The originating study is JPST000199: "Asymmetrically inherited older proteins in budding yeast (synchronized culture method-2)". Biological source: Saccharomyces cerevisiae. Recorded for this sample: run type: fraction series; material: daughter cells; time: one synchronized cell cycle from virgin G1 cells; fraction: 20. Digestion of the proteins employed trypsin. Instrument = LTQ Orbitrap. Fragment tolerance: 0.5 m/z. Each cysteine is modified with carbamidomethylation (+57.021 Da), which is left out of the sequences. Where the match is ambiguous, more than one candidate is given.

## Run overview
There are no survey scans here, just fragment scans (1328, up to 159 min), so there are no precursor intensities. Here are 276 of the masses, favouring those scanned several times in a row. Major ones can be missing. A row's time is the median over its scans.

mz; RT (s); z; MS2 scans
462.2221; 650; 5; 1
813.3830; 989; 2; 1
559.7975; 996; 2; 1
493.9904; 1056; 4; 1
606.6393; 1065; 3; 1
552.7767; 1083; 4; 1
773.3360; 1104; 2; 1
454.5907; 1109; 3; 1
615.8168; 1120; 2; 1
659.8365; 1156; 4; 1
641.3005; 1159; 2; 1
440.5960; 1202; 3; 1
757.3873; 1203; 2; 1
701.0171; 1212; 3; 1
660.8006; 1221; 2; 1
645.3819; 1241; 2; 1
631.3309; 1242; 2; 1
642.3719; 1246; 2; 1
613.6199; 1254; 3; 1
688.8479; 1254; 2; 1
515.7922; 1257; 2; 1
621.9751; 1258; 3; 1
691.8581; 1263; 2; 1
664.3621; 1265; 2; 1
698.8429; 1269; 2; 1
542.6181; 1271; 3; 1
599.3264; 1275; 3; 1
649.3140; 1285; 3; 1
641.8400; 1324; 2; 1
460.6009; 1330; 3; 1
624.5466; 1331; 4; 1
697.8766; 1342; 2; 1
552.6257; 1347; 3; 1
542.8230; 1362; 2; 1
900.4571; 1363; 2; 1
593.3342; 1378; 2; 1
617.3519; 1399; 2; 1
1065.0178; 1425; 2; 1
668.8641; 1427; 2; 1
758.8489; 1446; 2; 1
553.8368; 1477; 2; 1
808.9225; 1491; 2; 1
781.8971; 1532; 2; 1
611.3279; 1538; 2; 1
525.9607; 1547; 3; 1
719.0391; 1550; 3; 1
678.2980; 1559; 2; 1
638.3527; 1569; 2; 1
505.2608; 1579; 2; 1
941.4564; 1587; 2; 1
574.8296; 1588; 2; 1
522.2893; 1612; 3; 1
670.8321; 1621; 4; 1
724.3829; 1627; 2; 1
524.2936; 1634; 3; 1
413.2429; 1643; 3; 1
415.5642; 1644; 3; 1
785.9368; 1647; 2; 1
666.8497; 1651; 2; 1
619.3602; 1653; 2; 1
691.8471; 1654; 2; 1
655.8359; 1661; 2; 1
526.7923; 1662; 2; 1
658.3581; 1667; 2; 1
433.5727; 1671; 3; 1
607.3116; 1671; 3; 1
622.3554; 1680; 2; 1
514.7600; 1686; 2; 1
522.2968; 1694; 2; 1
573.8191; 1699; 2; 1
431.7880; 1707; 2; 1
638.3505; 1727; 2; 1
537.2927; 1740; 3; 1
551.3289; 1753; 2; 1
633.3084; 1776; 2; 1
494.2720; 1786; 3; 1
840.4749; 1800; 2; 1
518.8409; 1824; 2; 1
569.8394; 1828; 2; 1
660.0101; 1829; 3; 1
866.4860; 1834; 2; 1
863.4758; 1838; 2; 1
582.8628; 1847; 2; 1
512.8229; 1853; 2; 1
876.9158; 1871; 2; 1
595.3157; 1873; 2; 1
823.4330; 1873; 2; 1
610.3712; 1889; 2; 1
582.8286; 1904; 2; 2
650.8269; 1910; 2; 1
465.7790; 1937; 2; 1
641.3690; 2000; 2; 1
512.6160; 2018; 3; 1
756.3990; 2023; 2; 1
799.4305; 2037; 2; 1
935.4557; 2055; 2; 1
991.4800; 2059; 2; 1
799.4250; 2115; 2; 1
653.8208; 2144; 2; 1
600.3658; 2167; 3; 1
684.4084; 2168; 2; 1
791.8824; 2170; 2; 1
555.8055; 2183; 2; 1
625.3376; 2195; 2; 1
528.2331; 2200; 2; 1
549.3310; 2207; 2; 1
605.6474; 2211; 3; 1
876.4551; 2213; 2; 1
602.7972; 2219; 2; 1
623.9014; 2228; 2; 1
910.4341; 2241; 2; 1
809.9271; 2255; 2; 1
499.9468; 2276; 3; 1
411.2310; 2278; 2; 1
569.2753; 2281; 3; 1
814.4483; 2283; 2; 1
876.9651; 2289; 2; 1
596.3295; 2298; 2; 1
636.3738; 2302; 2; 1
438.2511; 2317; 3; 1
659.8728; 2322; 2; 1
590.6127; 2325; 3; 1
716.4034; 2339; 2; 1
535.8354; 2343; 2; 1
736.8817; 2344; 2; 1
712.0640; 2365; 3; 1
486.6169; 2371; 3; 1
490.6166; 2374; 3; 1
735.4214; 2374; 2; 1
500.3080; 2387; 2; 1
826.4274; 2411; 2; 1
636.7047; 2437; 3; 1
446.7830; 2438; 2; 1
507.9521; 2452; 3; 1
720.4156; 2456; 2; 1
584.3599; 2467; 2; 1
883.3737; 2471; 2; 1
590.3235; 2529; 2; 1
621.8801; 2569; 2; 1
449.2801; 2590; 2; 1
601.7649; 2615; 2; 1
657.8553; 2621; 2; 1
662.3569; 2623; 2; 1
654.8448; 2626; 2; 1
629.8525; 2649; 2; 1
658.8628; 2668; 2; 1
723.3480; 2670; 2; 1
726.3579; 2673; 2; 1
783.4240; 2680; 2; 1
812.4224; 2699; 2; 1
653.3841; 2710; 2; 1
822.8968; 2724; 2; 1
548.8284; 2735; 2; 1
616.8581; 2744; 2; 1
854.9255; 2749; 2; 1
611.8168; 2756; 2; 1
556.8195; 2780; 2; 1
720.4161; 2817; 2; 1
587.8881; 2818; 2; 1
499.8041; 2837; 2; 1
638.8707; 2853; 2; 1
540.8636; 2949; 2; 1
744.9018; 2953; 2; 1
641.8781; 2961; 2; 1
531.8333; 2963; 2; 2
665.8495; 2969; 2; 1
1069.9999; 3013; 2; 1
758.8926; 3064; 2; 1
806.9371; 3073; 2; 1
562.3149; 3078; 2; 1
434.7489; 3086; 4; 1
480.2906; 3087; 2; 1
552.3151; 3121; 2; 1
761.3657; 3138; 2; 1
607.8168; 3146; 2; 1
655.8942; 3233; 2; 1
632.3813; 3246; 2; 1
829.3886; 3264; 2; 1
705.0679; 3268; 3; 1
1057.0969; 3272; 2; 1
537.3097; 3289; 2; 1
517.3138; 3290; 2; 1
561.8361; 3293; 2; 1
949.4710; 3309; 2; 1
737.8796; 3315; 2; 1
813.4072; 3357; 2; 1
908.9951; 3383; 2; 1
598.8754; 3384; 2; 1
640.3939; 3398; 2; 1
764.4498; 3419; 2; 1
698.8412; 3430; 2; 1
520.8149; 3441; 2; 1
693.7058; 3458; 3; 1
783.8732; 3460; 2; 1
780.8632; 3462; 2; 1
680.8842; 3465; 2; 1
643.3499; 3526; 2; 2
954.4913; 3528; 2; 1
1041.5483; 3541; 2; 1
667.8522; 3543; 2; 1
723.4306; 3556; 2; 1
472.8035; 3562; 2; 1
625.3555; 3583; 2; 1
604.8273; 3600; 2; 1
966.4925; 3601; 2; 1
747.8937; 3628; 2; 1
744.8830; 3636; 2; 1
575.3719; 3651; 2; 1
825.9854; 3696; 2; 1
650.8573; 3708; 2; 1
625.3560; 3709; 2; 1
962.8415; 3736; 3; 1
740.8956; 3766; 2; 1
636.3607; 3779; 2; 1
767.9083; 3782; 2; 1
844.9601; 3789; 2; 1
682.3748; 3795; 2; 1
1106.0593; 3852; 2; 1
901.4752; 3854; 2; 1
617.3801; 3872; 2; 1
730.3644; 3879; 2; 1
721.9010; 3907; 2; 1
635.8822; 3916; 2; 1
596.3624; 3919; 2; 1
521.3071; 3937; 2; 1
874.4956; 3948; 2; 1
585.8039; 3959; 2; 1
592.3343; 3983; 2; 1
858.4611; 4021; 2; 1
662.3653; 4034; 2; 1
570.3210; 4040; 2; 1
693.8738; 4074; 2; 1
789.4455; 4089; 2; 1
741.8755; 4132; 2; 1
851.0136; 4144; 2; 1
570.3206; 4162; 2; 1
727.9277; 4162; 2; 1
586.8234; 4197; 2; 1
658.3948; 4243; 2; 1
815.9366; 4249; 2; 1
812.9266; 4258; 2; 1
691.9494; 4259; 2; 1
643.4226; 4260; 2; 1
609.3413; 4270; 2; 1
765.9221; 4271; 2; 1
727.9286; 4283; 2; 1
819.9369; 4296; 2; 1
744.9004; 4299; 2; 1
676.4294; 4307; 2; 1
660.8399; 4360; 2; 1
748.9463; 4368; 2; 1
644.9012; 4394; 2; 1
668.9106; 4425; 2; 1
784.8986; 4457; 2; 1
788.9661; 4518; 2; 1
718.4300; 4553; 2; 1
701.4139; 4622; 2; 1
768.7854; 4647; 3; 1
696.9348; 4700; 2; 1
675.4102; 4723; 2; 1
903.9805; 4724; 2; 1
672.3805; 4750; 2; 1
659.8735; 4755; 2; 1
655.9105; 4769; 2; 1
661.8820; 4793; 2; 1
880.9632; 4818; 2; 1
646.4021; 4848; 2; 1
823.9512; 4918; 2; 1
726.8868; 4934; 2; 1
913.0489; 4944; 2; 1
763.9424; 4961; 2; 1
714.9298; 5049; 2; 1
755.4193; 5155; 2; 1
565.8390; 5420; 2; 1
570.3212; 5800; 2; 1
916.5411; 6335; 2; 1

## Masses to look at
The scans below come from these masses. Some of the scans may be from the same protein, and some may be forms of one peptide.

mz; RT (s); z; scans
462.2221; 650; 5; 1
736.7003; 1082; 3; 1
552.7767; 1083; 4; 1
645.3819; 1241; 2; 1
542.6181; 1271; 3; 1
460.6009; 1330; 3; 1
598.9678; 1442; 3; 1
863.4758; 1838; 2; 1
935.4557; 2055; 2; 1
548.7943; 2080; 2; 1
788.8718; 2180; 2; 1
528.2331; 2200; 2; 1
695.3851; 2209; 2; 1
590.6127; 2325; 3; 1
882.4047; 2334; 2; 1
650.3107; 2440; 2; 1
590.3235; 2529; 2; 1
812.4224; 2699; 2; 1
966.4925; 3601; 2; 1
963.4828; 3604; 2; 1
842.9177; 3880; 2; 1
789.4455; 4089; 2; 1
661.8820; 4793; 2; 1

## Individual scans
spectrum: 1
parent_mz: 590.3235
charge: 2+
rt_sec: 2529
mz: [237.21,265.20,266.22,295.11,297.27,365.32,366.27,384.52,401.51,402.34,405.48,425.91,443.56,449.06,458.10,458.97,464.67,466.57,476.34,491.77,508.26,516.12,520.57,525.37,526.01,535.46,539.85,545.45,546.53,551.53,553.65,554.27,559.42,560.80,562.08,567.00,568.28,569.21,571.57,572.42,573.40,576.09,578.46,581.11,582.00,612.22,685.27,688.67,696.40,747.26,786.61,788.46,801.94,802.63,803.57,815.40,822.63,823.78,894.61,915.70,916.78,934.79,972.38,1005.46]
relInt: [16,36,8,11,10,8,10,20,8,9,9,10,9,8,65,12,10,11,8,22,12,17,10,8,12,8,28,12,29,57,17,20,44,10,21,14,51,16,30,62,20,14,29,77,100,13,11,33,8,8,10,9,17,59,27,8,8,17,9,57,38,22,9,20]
Annotation:
365.32  y3+ +LAR(+6.02)
551.53  y4+ +W
688.67  y5+ +H
802.63  y6+ +N
915.70  y7+ +I
265.20  b2+ +TY
815.40  b6+
237.21  a2+
581.11  precursor-H2O++
803.57  y6+ isotope
916.78  y7+ isotope
Candidate peptides: {"TYINHWLAR(+6.02)": 0.99}

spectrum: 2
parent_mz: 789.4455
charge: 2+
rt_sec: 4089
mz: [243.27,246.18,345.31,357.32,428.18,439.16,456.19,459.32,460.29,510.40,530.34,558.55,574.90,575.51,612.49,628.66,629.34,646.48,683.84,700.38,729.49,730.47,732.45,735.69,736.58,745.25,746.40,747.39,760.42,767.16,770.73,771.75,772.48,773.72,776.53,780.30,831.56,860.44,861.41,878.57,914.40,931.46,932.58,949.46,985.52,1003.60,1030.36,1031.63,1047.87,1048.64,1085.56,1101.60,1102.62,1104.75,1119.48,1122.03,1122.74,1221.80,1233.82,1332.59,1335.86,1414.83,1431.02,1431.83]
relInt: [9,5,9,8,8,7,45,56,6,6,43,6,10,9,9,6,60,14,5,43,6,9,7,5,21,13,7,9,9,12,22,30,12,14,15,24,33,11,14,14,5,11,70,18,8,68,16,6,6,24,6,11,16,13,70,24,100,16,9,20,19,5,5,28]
Annotation: -
Candidate peptides: unidentified

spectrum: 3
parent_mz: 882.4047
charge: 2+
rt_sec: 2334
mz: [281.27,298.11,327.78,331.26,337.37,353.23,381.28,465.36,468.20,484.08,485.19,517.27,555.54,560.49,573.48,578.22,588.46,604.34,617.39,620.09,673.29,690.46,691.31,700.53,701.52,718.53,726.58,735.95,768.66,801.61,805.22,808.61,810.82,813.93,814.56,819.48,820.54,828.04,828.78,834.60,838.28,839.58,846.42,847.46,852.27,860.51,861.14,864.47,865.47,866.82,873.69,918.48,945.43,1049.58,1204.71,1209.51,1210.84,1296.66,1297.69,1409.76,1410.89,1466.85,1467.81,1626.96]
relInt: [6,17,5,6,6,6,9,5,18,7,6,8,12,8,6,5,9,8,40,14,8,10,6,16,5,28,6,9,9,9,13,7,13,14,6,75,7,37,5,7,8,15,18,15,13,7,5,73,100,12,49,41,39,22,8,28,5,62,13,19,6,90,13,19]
Annotation:
560.49  y5+
617.39  y6+ +G
718.53  y7+ +T
819.48  y8+ +T
918.48  y9+ +V
1049.58  y10+ +M
1209.51  y11+ +C
1296.66  y12+ +S
1409.76  y13+ +I
1466.85  y14+ +G
1626.96  y15+ +C
813.93  y15++
298.11  b2+ +HC
468.20  b4+ +GI
846.42  b7+ +SCM
945.43  b8+ +V
873.69  precursor-H2O++
820.54  y8+ isotope
1297.69  y12+ isotope
1410.89  y13+ isotope
1467.81  y14+ isotope
Candidate peptides: {"HCGISCMVTTGGTNLR": 0.99}

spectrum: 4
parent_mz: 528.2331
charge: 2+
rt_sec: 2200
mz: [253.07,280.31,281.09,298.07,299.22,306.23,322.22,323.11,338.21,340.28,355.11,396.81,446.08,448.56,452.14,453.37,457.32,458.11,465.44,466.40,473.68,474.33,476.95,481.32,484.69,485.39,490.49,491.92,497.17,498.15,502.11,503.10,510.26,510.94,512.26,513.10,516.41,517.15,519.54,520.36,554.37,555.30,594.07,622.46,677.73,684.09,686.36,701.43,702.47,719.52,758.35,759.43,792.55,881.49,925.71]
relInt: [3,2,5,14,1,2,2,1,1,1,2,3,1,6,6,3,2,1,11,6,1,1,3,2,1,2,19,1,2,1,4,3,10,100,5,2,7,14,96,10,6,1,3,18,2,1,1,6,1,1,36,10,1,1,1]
Annotation:
554.37  y4+
701.43  y5+ +F
758.35  y6+ +G
298.07  b2+ +CH
502.11  b4+ +GF
281.09  b2-NH3+
519.54  precursor-H2O++
555.30  y4+ isotope
702.47  y5+ isotope
759.43  y6+ isotope
Candidate peptides: {"CHGFTFMR": 0.99}

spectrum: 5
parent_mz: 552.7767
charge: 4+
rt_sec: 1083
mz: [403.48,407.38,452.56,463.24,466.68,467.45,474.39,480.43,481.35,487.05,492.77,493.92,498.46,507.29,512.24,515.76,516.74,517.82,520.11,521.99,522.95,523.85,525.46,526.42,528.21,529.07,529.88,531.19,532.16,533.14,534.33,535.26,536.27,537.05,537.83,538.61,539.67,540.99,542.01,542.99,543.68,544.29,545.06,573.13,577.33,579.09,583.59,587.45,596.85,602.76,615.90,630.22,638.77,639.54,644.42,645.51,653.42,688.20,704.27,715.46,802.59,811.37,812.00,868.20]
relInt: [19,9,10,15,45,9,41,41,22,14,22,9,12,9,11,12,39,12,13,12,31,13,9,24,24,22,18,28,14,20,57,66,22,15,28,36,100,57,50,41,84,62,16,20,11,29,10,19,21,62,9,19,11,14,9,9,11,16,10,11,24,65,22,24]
Annotation:
474.39  y4+
587.45  y5+ +I
715.46  y6+ +Q
466.68  b9++
653.42  b13++
811.37  b16++ +TSQ
868.20  b17++ +I
602.76  b12++ or b18+++
Candidate peptides: {"HHTAASNNVNTGTTSQIAQQK": 0.99}

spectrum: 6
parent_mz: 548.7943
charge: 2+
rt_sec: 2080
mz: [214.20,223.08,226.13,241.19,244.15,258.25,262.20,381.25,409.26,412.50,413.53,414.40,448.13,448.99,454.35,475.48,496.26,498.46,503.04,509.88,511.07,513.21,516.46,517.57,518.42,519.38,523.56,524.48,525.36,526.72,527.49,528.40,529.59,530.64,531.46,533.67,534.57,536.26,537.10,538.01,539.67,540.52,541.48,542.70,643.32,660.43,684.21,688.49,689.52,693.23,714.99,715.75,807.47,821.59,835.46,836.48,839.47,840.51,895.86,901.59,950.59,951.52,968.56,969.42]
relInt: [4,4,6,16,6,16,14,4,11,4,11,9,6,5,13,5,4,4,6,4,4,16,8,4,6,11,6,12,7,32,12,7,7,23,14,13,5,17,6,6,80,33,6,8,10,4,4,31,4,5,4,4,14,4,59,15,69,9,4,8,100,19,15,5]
Annotation:
262.20  y2+ +DK
409.26  y3+ +F
643.32  y5+ +SF
839.47  y7+ +PV
498.46  y8++ +R
258.25  b2+ +TR
454.35  b4+ +PV
688.49  b6+ +SF
835.46  b7+ +F
950.59  b8+ +D
244.15  y2-H2O+
241.19  b2-NH3+
660.43  a6+
807.47  a7+
539.67  precursor-H2O++
689.52  b6+ isotope
836.48  b7+ isotope
840.51  y7+ isotope
951.52  b8+ isotope
Candidate peptides: {"TRPVSFFDK": 0.99}

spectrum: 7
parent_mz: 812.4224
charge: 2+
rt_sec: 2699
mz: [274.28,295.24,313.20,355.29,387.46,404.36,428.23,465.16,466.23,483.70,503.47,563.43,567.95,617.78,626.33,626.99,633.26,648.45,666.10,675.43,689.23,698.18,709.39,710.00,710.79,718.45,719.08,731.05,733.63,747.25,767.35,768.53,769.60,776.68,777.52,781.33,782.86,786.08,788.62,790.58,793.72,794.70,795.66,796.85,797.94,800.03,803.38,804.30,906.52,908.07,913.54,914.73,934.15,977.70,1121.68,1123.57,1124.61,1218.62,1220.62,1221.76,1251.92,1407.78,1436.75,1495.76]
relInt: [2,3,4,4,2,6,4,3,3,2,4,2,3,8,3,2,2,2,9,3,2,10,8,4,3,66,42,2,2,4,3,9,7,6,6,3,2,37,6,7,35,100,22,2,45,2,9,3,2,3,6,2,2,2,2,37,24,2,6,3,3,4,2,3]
Annotation:
404.36  y3+ +WAK
503.47  y4+ +V
913.54  y7+ +HCI
1123.57  y9+ +PI
1251.92  y10+ +Q
718.45  y12++ +PS
1121.68  b10+
1220.62  b11+ +V
355.29  b4-H2O+
803.38  precursor-H2O++
914.73  y7+ isotope
1124.61  y9+ isotope
1221.76  b11+ isotope
Candidate peptides: {"STPSQPIHCIVWAK": 0.99}

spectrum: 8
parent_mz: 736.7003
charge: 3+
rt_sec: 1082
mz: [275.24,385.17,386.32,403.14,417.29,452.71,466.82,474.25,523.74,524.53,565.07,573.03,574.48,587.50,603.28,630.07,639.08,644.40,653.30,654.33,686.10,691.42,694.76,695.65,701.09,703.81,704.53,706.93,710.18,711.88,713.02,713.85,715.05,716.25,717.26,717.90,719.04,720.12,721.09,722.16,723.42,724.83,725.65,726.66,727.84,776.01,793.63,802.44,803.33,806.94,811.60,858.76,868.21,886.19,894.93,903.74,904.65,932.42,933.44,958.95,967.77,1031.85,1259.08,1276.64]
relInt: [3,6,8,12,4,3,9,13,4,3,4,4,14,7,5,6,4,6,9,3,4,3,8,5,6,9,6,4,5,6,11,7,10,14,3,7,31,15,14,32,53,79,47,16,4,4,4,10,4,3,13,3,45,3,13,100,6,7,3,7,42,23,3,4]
The same neutral mass as scan 5, at another charge and at about the same time. Shared peaks include scan 5's b9++, b13++, b16++, b17++ and y4+.
Annotation:
403.14  y3+ +QQK
474.25  y4+ +A
1276.64  y12+
639.08  y12++
719.04  b7+
417.29  b8++ +N
932.42  b9+ +V
466.82  b9++
523.74  b10++ +N
574.48  b11++ +T
653.30  b13++ +GT
703.81  b14++ +T
811.60  b16++ +SQ
868.21  b17++ +I
1031.85  b20++ +AQQ
385.17  y3-H2O+
802.44  y7+ or y15++
903.74  b18++ or y8+
967.77  y19++ or b19++
720.12  b7+ isotope
933.44  b9+ isotope
Candidate peptides: {"HHTAASNNVNTGTTSQIAQQK": 0.99}

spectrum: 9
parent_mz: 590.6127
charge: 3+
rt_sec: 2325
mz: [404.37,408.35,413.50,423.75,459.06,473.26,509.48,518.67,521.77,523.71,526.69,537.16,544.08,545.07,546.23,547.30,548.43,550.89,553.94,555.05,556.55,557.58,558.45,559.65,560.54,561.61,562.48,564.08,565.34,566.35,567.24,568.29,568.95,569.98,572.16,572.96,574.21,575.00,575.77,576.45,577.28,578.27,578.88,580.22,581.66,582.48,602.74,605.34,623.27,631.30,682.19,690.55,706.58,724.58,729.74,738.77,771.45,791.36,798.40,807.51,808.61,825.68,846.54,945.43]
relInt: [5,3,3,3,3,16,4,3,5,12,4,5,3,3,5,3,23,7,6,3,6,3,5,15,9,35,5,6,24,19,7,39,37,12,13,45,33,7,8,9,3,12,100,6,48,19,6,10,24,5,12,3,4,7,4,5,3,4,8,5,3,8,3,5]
Annotation:
408.35  y3+ +NLR(+6.02)
623.27  y6+ +GGT
945.43  b8+
473.26  b8++
523.71  b9++ +T
574.21  b10++ +T
682.19  b13++ +GGT
605.34  y6-H2O+
565.34  b10-H2O++
Candidate peptides: {"HCGISCMVTTGGTNLR(+6.02)": 0.99}

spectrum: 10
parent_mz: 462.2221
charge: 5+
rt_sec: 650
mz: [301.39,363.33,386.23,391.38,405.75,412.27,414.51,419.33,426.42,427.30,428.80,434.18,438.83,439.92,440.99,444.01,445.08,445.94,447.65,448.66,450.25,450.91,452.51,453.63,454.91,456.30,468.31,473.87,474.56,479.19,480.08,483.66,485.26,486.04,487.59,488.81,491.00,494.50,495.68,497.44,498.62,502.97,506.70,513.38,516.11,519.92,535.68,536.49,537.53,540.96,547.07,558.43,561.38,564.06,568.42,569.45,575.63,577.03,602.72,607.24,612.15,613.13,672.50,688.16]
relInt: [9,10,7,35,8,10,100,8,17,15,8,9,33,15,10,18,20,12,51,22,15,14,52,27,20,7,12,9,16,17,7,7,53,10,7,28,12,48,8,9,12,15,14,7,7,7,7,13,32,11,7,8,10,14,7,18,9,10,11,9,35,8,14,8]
Annotation:
414.51  y7++
547.07  y9++ +QH
672.50  b10++
494.50  b11+++ +H
612.15  b14+++ +PQQ
456.30  y4-H2O+
Candidate peptides: {"YHNHFHHNQQHPQQPMVK": 0.90}

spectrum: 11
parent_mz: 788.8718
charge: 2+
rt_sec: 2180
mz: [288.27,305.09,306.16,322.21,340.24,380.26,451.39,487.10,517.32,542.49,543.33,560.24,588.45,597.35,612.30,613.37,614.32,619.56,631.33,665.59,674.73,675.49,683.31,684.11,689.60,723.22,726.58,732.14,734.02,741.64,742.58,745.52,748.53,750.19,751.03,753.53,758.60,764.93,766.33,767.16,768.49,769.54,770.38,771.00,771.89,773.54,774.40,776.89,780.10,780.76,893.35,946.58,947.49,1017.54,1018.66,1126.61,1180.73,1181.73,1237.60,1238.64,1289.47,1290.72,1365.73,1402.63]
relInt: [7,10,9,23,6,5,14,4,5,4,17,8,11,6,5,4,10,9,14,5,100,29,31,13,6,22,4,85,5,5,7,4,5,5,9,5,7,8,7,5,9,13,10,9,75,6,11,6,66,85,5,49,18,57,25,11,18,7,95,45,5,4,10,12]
Annotation:
288.27  y2+ +LR
451.39  y3+ +Y
588.45  y4+ +H
689.60  y5+ +T
946.58  y7+ +CP
1017.54  y8+ +A
1180.73  y9+ +Y
1237.60  y10+ +G
619.56  y10++
1365.73  y11+ +Q
683.31  y11++
732.14  y12++ +P
340.24  b3+ +NPQ
560.24  b5+ +GY
631.33  b6+ +A
1126.61  b10+
1289.47  b11+ +Y
1402.63  b12+ +L
768.49  y6-H2O+
769.54  y6-NH3+
322.21  b3-H2O+
380.26  b4-NH3+
542.49  b5-H2O+
543.33  b5-NH3+
614.32  b6-NH3+
773.54  b7-H2O+
774.40  b7-NH3+
780.10  precursor-H2O++
947.49  y7+ isotope
1018.66  y8+ isotope
1181.73  y9+ isotope
1238.64  y10+ isotope
Candidate peptides: {"NPQGYACPTHYLR": 0.99}

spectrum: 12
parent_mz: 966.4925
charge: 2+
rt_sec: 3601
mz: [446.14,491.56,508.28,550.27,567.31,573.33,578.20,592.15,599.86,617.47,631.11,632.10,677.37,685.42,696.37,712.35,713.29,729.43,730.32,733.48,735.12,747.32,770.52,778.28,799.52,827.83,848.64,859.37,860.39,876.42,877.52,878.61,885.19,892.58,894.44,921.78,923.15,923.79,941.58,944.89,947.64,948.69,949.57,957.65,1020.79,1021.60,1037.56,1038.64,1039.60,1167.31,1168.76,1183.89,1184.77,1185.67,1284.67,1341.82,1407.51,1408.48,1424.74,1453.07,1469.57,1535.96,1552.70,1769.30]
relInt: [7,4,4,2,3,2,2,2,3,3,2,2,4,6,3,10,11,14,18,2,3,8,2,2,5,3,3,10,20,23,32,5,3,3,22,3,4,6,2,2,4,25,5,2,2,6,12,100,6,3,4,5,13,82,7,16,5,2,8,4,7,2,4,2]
Annotation:
508.28  y4+
770.52  y6+ +YV
941.58  y8+ +GN
1038.64  y9+ +P
1185.67  y10+ +F
1284.67  y11+ +V
1341.82  y12+ +G
799.52  y14++ +QQ
885.19  y16++ +NG
747.32  b7+
894.44  b8+ +F
1424.74  b13+
1552.70  b14+ +Q
1021.60  y9-NH3+
1168.76  y10-NH3+
446.14  b4-NH3+
573.33  b5-H2O+
729.43  b7-H2O+
730.32  b7-NH3+
876.42  b8-H2O+
877.52  b8-NH3+
1407.51  b13-NH3+
957.65  precursor-H2O++
878.61  b8-NH3+ isotope
1039.60  y9+ isotope
1408.48  b13-NH3+ isotope
Candidate peptides: {"YNGQQGVFPGNYVQLNK(+6.02)": 0.99}

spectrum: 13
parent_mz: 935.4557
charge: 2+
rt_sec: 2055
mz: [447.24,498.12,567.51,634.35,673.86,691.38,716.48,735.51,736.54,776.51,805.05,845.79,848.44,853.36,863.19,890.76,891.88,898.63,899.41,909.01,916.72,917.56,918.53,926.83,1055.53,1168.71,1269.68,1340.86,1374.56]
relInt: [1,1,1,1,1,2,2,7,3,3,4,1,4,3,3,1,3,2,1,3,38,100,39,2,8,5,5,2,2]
Annotation:
716.48  y6+
853.36  y7+ +H
1055.53  y9+ +TT
1168.71  y10+ +I
1269.68  y11+ +T
1340.86  y12+ +A
776.51  y14++ +PN
805.05  y15++ +G
848.44  y16++ +S
891.88  y17++ +S
916.72  b10+
1374.56  b14+
Candidate peptides: {"SSSGPNATITTHGYSYVK": 0.99}

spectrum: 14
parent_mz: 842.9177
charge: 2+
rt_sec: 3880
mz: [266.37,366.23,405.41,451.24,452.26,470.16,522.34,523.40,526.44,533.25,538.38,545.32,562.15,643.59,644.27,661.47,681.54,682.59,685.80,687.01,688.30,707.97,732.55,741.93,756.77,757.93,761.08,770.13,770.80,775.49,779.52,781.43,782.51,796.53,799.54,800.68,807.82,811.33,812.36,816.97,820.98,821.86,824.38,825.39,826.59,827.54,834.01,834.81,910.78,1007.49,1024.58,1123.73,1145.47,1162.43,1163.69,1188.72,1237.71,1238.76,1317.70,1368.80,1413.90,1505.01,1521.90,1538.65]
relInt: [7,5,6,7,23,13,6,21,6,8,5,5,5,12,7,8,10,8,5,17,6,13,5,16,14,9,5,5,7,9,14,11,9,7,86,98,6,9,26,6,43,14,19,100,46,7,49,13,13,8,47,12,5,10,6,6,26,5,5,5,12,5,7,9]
Annotation:
266.37  y2+ +LK(+6.02)
523.40  y4+ +WA
796.53  y6+ +CI
1024.58  y8+ +NN
1123.73  y9+ +V
1237.71  y10+ +N
1368.80  y11+ +M
741.93  y12++ +N
562.15  b5+
661.47  b6+ +V
775.49  b7+ +N
1162.43  b10+ +NCI
779.52  y6-NH3+
1007.49  y8-NH3+
545.32  b5-NH3+
644.27  b6-NH3+
1145.47  b10-NH3+
834.01  precursor-H2O++
1238.76  y10+ isotope
Candidate peptides: {"TTNMNVNNCIWALK(+6.02)": 0.99}

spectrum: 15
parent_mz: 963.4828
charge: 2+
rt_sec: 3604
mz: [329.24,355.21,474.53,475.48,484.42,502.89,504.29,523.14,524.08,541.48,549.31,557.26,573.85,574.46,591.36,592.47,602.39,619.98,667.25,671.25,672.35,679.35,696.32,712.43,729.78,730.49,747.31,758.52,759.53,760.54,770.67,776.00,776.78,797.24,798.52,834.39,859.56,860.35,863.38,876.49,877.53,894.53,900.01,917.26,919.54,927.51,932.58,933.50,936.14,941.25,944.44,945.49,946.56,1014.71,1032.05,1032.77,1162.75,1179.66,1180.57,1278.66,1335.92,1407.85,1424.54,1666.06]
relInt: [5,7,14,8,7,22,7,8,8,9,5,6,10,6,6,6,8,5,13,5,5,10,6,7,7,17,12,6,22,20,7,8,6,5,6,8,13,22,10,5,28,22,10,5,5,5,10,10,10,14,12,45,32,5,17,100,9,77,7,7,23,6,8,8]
Relative to scan 12, this peptide measures about 6.02 Da lighter. Shared peaks include that scan's b7+ and b8+. Shifted by that mass: that scan's y9+ to 1032.77, y10+ to 1179.66, y11+ to 1278.66, y12+ to 1335.92.
Annotation:
1032.77  y9+
1179.66  y10+ +F
1278.66  y11+ +V
1335.92  y12+ +G
591.36  b5+
747.31  b7+ +GV
894.53  b8+ +F
1666.06  b15+
484.42  y4-H2O+
1014.71  y9-H2O+
574.46  b5-NH3+
730.49  b7-NH3+
876.49  b8-H2O+
877.53  b8-NH3+
1407.85  b13-NH3+
1162.75  b11+ or y10-NH3+
1180.57  y10+ isotope
Candidate peptides: {"YNGQQGVFPGNYVQLNK": 0.90}

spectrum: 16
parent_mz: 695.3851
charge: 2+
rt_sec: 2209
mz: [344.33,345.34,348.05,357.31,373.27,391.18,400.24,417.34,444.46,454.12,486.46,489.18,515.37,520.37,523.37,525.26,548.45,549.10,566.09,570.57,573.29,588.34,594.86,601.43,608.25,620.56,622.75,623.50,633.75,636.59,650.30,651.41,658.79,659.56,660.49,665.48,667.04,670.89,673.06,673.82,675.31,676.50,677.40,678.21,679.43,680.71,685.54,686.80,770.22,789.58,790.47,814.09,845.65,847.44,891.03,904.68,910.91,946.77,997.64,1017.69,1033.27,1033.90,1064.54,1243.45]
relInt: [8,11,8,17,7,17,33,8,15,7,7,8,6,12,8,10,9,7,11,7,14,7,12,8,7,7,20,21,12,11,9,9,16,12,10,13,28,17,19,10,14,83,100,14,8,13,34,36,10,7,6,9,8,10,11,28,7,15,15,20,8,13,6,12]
Annotation:
357.31  y3+ +PIK
444.46  y4+ +S
588.34  y6+ +SG
675.31  y7+ +S
904.68  y9+ +TQ
1017.69  y10+ +I
566.09  y11++ +I
601.43  y12++ +A
373.27  b4+
486.46  b5+ +I
946.77  b10+
345.34  a4+
686.80  precursor-H2O++
Candidate peptides: {"STAIITQSSGSPIK": 0.99}

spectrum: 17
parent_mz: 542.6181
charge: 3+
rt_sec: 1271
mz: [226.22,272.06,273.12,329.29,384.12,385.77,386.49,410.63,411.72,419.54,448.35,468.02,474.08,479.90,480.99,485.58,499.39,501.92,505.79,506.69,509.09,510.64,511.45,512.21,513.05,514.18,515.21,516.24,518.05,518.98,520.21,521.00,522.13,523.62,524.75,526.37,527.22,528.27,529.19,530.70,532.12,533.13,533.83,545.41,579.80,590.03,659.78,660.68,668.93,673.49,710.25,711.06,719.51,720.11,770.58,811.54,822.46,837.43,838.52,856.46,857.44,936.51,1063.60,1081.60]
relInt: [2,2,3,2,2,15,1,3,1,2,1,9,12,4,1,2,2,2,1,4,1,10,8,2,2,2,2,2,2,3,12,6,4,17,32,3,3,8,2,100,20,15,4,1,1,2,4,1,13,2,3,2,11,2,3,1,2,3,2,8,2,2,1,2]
Annotation: -
Candidate peptides: unassigned

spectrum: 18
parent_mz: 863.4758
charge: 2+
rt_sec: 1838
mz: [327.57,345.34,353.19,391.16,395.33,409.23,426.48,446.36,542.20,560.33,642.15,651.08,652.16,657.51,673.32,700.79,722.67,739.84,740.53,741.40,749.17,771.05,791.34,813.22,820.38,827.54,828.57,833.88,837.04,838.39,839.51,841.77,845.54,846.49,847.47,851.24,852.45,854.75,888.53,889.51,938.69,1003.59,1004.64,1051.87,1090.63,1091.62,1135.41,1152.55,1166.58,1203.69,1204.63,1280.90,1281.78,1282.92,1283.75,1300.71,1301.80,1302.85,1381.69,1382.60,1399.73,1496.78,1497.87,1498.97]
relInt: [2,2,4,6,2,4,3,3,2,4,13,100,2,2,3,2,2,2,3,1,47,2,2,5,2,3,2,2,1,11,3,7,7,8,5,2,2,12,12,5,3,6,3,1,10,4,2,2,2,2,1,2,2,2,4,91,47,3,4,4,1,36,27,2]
Annotation:
345.34  y3+ +PTK
446.36  y4+ +T
560.33  y5+ +N
673.32  y6+ +I
888.53  y8+ +SQ
1003.59  y9+ +D
1090.63  y10+ +S
1203.69  y11+ +L
1300.71  y12+ +P
651.08  y12++
1496.78  y14+ +PV
749.17  y14++
813.22  y15++ +K
426.48  b4+
838.39  b8+
1283.75  y12-NH3+
642.15  y12-H2O++
409.23  b4-NH3+
820.38  b8-H2O+
854.75  precursor-H2O++
839.51  b8+ isotope
889.51  y8+ isotope
1004.64  y9+ isotope
1091.62  y10+ isotope
1204.63  y11+ isotope
1301.80  y12+ isotope
1497.87  y14+ isotope
Candidate peptides: {"TKPVPLSDSQINTPTK": 0.99}

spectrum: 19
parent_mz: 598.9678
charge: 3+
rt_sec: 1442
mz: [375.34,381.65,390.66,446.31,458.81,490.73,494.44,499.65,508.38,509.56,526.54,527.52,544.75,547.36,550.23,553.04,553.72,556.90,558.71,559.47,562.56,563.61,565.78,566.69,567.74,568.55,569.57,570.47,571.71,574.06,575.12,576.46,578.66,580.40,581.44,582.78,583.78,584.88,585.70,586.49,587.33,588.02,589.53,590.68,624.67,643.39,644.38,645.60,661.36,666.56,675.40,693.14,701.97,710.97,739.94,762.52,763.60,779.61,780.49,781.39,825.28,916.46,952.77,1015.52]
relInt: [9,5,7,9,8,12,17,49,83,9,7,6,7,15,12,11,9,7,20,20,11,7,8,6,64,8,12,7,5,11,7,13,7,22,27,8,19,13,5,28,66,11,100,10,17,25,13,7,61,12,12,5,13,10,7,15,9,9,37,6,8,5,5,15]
Annotation: -
Candidate peptides: no reliable match

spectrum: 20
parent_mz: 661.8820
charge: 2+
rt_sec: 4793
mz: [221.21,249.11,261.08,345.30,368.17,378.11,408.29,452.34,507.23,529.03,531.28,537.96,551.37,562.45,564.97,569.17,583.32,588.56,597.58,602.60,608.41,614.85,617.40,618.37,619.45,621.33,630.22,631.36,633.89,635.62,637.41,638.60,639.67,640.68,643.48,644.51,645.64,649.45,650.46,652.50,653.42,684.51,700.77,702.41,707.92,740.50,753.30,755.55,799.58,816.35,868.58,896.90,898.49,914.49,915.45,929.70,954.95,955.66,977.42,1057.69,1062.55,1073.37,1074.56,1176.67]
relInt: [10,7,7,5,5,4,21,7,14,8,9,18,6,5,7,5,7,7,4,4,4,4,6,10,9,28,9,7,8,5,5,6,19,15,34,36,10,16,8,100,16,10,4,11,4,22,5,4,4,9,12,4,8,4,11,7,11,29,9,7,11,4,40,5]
Annotation: -
Candidate peptides: unassigned

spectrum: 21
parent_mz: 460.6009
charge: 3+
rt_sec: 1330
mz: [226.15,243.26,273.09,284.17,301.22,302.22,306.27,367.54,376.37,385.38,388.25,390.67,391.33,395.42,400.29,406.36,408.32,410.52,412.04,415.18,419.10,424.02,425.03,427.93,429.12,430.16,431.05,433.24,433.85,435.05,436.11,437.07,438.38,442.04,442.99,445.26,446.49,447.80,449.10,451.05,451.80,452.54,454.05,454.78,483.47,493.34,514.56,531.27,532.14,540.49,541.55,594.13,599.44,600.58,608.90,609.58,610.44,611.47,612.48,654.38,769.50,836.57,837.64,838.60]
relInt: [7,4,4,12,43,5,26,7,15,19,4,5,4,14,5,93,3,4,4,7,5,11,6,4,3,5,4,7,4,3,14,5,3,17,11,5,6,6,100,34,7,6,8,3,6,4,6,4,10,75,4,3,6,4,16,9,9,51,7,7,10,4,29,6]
Annotation:
395.42  y3+ +TLR(+6.02)
483.47  y8++
540.49  y9++ +N
608.90  y10++ +H
406.36  y10+++
301.22  b2+ +YH
415.18  b3+ +N
Candidate peptides: {"YHNK(+6.02)PEPLTLR(+6.02)": 0.99}

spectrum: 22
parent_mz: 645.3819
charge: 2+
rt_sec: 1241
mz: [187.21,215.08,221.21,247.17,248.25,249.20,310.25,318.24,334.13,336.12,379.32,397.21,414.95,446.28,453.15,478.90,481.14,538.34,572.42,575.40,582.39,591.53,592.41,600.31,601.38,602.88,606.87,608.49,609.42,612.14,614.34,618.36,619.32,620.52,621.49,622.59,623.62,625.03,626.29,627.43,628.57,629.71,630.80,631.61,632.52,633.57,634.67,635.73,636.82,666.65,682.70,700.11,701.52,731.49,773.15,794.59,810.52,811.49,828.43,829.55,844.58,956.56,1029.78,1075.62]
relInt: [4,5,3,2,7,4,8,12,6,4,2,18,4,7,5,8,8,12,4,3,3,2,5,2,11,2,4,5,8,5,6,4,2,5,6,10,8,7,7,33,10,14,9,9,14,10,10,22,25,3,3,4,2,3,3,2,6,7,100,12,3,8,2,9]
Annotation:
844.58  y7+
318.24  b3+ +FLG
446.28  b4+ +K
575.40  b5+ +E
Candidate peptides: {"FLGKELVQLDK": 0.45}

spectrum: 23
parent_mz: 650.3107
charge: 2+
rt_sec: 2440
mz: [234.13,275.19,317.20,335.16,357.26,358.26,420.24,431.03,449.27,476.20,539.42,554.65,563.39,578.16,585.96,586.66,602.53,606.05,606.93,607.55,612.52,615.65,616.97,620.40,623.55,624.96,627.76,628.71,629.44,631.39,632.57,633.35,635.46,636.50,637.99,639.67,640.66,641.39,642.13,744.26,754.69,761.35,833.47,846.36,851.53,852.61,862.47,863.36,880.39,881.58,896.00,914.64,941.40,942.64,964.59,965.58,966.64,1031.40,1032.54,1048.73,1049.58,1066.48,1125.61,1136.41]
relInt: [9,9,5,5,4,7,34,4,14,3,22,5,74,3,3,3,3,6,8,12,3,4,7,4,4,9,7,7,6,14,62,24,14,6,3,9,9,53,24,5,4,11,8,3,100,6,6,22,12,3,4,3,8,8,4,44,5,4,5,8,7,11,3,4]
Annotation:
539.42  y4+
851.53  y7+ +PTN
965.58  y8+ +N
1125.61  y9+ +C
563.39  y9++
606.93  y10++ +S
335.16  b3+ +SSC
449.27  b4+ +N
761.35  b7+ +PTN
635.46  y5-H2O+
833.47  y7-H2O+
317.20  b3-H2O+
629.44  b6-H2O+
744.26  b7-NH3+
1032.54  a9+
641.39  precursor-H2O++
642.13  precursor-NH3++
852.61  y7+ isotope
966.64  y8+ isotope
Candidate peptides: {"SSCNPTNLWSK(+6.02)": 0.99}

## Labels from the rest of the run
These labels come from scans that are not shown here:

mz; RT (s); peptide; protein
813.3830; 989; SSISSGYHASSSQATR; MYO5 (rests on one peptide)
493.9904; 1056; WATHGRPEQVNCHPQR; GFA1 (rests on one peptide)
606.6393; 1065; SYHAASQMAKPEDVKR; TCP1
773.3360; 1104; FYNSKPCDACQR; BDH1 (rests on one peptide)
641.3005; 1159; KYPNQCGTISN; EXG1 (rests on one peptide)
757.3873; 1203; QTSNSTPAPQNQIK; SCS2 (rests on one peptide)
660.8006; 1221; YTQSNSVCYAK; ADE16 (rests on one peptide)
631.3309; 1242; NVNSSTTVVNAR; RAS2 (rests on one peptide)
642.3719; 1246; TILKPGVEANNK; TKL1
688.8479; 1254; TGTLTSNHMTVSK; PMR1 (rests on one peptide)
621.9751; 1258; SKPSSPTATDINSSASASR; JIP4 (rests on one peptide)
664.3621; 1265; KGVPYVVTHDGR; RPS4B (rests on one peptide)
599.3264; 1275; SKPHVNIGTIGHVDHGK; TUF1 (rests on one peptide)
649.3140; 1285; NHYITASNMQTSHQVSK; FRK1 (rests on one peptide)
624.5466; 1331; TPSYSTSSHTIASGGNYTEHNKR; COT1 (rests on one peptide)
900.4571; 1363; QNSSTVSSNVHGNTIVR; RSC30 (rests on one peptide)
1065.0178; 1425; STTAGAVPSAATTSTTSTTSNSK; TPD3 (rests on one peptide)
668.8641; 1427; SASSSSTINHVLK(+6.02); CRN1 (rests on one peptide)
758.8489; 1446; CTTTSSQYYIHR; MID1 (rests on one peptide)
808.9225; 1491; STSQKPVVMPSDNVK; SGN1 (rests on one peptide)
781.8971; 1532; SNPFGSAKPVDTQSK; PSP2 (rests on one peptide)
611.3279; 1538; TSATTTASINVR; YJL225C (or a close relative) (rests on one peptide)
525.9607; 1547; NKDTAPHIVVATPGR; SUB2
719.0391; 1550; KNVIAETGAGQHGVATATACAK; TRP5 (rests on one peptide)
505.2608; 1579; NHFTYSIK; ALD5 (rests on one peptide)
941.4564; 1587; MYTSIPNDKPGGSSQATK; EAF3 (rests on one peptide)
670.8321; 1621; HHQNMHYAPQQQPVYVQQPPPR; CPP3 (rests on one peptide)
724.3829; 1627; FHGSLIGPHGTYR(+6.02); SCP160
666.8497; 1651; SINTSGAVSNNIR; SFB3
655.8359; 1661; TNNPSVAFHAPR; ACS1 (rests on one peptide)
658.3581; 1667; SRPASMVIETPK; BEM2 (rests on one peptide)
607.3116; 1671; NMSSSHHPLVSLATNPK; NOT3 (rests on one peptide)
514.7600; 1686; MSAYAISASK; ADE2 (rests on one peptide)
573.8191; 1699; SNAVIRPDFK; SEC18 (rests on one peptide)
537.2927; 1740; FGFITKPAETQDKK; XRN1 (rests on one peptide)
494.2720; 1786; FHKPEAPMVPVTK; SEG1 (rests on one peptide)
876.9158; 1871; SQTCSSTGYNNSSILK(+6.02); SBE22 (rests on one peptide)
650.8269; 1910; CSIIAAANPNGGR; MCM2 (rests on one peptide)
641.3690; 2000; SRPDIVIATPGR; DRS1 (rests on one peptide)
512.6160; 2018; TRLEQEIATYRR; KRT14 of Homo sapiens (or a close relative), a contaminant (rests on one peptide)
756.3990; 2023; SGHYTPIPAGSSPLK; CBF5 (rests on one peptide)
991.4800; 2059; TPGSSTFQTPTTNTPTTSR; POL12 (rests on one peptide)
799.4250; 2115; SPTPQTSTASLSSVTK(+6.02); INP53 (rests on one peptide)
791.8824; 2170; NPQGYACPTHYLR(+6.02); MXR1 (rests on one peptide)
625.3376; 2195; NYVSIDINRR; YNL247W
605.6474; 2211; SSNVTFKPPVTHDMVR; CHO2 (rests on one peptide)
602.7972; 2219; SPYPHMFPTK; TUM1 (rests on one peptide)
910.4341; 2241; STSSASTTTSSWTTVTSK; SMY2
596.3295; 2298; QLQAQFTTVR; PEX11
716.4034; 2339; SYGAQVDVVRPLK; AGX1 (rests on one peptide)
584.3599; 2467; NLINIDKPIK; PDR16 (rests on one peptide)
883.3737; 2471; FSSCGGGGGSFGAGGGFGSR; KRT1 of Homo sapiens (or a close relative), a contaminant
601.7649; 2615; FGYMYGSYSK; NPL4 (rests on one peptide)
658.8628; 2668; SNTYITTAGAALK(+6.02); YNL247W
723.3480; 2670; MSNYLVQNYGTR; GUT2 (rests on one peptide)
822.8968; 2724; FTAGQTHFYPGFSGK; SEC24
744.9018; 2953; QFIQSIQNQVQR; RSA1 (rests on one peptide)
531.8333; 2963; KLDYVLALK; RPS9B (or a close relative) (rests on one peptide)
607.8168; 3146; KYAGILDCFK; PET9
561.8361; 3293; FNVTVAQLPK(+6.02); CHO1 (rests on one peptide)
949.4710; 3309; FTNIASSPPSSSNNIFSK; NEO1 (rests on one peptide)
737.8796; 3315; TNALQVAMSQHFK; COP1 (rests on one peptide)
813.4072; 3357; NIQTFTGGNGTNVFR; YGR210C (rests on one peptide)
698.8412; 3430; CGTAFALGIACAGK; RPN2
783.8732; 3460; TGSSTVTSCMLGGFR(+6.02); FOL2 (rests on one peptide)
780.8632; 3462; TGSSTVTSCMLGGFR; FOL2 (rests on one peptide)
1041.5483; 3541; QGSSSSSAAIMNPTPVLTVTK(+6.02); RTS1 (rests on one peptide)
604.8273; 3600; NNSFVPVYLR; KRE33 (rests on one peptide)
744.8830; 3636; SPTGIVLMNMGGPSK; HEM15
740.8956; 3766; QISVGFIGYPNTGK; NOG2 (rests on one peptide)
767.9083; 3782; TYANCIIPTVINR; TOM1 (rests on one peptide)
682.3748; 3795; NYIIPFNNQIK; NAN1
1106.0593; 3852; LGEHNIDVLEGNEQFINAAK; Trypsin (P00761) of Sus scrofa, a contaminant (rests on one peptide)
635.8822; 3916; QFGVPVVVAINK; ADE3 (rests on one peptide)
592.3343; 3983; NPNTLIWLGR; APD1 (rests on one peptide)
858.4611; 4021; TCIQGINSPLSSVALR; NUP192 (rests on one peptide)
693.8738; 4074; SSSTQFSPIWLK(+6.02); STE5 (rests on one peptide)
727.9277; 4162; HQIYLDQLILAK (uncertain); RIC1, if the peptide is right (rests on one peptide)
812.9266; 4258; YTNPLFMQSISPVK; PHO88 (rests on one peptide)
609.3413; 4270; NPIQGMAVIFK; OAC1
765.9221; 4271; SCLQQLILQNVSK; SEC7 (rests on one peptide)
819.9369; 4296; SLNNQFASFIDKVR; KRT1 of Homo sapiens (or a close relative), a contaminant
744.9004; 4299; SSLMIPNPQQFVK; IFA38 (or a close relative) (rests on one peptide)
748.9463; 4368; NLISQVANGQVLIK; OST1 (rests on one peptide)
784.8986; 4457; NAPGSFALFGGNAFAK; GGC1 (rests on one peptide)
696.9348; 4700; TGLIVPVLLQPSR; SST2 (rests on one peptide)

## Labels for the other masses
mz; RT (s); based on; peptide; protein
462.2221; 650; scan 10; YHNHFHHNQQHPQQPMVK; SRO9
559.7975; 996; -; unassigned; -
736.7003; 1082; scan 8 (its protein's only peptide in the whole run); HHTAASNNVNTGTTSQIAQQK; NGG1 (rests on one peptide)
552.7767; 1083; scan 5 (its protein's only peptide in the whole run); HHTAASNNVNTGTTSQIAQQK; NGG1 (rests on one peptide)
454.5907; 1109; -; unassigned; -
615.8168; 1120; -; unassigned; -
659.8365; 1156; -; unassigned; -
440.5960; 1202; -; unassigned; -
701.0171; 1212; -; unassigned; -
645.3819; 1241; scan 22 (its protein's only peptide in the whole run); FLGKELVQLDK (only a guess); CLB2, if the peptide is right (rests on one peptide)
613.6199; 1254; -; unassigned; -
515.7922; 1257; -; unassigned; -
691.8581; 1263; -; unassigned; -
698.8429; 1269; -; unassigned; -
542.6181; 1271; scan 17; unassigned; -
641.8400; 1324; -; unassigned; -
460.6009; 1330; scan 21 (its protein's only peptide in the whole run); YHNK(+6.02)PEPLTLR(+6.02); CCA1 (rests on one peptide)
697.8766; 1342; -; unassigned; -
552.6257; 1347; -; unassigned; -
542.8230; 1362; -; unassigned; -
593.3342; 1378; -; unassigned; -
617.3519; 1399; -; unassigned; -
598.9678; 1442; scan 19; unassigned; -
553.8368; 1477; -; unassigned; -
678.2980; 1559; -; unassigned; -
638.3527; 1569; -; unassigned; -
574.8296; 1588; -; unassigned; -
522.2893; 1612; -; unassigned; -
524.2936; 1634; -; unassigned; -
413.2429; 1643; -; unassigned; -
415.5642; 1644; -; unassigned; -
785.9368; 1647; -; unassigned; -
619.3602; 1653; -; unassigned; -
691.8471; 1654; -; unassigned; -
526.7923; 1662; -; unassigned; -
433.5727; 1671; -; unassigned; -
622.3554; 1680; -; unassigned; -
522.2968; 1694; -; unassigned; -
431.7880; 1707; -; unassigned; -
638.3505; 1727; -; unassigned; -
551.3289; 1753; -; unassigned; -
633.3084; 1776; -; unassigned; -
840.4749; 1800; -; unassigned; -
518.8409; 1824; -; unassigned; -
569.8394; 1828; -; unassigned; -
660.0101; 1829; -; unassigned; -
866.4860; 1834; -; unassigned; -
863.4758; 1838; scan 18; TKPVPLSDSQINTPTK; UBA2
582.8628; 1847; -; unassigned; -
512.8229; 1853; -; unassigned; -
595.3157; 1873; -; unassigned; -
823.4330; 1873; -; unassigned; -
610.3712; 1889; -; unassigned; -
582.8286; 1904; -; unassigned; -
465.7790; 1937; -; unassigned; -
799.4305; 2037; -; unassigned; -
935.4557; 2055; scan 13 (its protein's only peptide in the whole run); SSSGPNATITTHGYSYVK; HBT1 (rests on one peptide)
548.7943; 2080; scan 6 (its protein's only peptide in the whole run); TRPVSFFDK; DUN1 (rests on one peptide)
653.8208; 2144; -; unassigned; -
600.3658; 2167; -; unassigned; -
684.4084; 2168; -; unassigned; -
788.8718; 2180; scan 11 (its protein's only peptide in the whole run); NPQGYACPTHYLR; MXR1 (rests on one peptide)
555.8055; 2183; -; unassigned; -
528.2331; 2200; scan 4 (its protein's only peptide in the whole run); CHGFTFMR; PDA1 (rests on one peptide)
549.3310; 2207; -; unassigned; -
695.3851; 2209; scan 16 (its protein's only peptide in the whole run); STAIITQSSGSPIK; NCS6 (rests on one peptide)
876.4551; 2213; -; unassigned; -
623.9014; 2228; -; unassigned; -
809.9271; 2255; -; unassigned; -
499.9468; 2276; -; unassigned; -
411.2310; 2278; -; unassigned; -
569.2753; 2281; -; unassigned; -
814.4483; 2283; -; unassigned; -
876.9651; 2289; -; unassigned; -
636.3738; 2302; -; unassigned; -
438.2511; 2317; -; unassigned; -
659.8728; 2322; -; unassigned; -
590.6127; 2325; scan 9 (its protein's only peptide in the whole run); HCGISCMVTTGGTNLR(+6.02); DHH1 (rests on one peptide)
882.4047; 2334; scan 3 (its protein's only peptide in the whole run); HCGISCMVTTGGTNLR; DHH1 (rests on one peptide)
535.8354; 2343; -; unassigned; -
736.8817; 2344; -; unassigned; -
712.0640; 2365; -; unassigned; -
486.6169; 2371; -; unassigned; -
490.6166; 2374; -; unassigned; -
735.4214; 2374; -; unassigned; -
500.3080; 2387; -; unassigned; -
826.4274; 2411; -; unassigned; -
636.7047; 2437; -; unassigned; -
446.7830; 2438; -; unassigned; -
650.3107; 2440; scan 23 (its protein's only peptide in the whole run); SSCNPTNLWSK(+6.02); DOT6 (rests on one peptide)
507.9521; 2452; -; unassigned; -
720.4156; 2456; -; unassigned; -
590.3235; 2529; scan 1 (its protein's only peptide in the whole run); TYINHWLAR(+6.02); PMT2 (rests on one peptide)
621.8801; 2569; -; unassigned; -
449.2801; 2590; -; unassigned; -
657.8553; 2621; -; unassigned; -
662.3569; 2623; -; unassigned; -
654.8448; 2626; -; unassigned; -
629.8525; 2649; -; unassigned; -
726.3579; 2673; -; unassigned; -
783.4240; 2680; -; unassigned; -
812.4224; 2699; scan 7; STPSQPIHCIVWAK; UBA2
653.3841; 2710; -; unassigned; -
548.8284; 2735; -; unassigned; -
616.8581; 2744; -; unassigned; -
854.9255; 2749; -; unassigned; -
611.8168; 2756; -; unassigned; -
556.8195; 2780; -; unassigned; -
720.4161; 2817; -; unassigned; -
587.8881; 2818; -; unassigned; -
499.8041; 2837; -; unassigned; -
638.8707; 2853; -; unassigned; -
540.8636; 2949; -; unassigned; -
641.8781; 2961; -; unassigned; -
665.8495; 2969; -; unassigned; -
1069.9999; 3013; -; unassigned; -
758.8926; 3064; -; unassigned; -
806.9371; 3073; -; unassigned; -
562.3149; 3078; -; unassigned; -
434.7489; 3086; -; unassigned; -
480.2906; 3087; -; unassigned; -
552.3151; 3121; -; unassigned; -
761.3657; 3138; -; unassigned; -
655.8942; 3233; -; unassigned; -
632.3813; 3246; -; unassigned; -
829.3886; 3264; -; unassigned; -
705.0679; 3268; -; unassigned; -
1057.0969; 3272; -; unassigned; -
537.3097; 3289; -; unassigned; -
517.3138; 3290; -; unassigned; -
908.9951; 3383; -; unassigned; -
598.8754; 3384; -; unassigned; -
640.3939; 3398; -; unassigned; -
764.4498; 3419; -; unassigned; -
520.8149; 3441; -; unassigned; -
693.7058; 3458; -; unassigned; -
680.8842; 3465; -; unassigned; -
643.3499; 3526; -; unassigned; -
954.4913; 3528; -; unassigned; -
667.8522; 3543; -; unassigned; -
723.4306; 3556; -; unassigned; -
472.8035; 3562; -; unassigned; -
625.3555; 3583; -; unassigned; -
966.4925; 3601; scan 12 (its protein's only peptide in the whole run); YNGQQGVFPGNYVQLNK(+6.02); RVS167 (rests on one peptide)
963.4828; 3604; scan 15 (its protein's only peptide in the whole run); YNGQQGVFPGNYVQLNK; RVS167 (rests on one peptide)
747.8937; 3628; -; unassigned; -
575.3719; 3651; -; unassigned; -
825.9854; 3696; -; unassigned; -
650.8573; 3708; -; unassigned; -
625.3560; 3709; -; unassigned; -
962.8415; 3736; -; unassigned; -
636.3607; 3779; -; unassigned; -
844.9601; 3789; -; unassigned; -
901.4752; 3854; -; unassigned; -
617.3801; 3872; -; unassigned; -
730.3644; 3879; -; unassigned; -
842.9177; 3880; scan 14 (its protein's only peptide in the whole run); TTNMNVNNCIWALK(+6.02); RGR1 (rests on one peptide)
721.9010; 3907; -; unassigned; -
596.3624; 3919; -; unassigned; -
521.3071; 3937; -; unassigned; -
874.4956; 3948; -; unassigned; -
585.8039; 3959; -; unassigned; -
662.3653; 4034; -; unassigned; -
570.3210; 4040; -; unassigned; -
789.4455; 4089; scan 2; unassigned; -
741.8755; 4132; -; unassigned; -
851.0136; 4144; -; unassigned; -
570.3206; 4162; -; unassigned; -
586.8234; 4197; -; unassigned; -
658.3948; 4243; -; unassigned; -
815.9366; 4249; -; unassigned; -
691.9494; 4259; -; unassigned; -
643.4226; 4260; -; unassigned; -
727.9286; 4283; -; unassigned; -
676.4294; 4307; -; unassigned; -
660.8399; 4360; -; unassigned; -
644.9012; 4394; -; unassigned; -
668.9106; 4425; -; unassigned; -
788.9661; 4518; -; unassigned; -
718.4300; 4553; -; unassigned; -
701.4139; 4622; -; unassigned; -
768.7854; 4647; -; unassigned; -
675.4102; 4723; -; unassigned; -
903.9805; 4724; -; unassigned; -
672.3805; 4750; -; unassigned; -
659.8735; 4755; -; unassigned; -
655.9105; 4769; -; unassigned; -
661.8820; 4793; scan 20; unassigned; -
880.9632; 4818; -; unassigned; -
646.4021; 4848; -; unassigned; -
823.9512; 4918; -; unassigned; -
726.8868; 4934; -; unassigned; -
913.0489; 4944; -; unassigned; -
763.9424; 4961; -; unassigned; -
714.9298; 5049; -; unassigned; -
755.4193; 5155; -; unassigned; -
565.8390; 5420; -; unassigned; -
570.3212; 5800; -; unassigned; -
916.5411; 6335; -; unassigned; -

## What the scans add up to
- Scans 7 and 18: 2 peptides of Ubiquitin-activating enzyme E1-like (UBA2, P52488). These scans cover residues 181-194 and 276-291 of its 636 residues.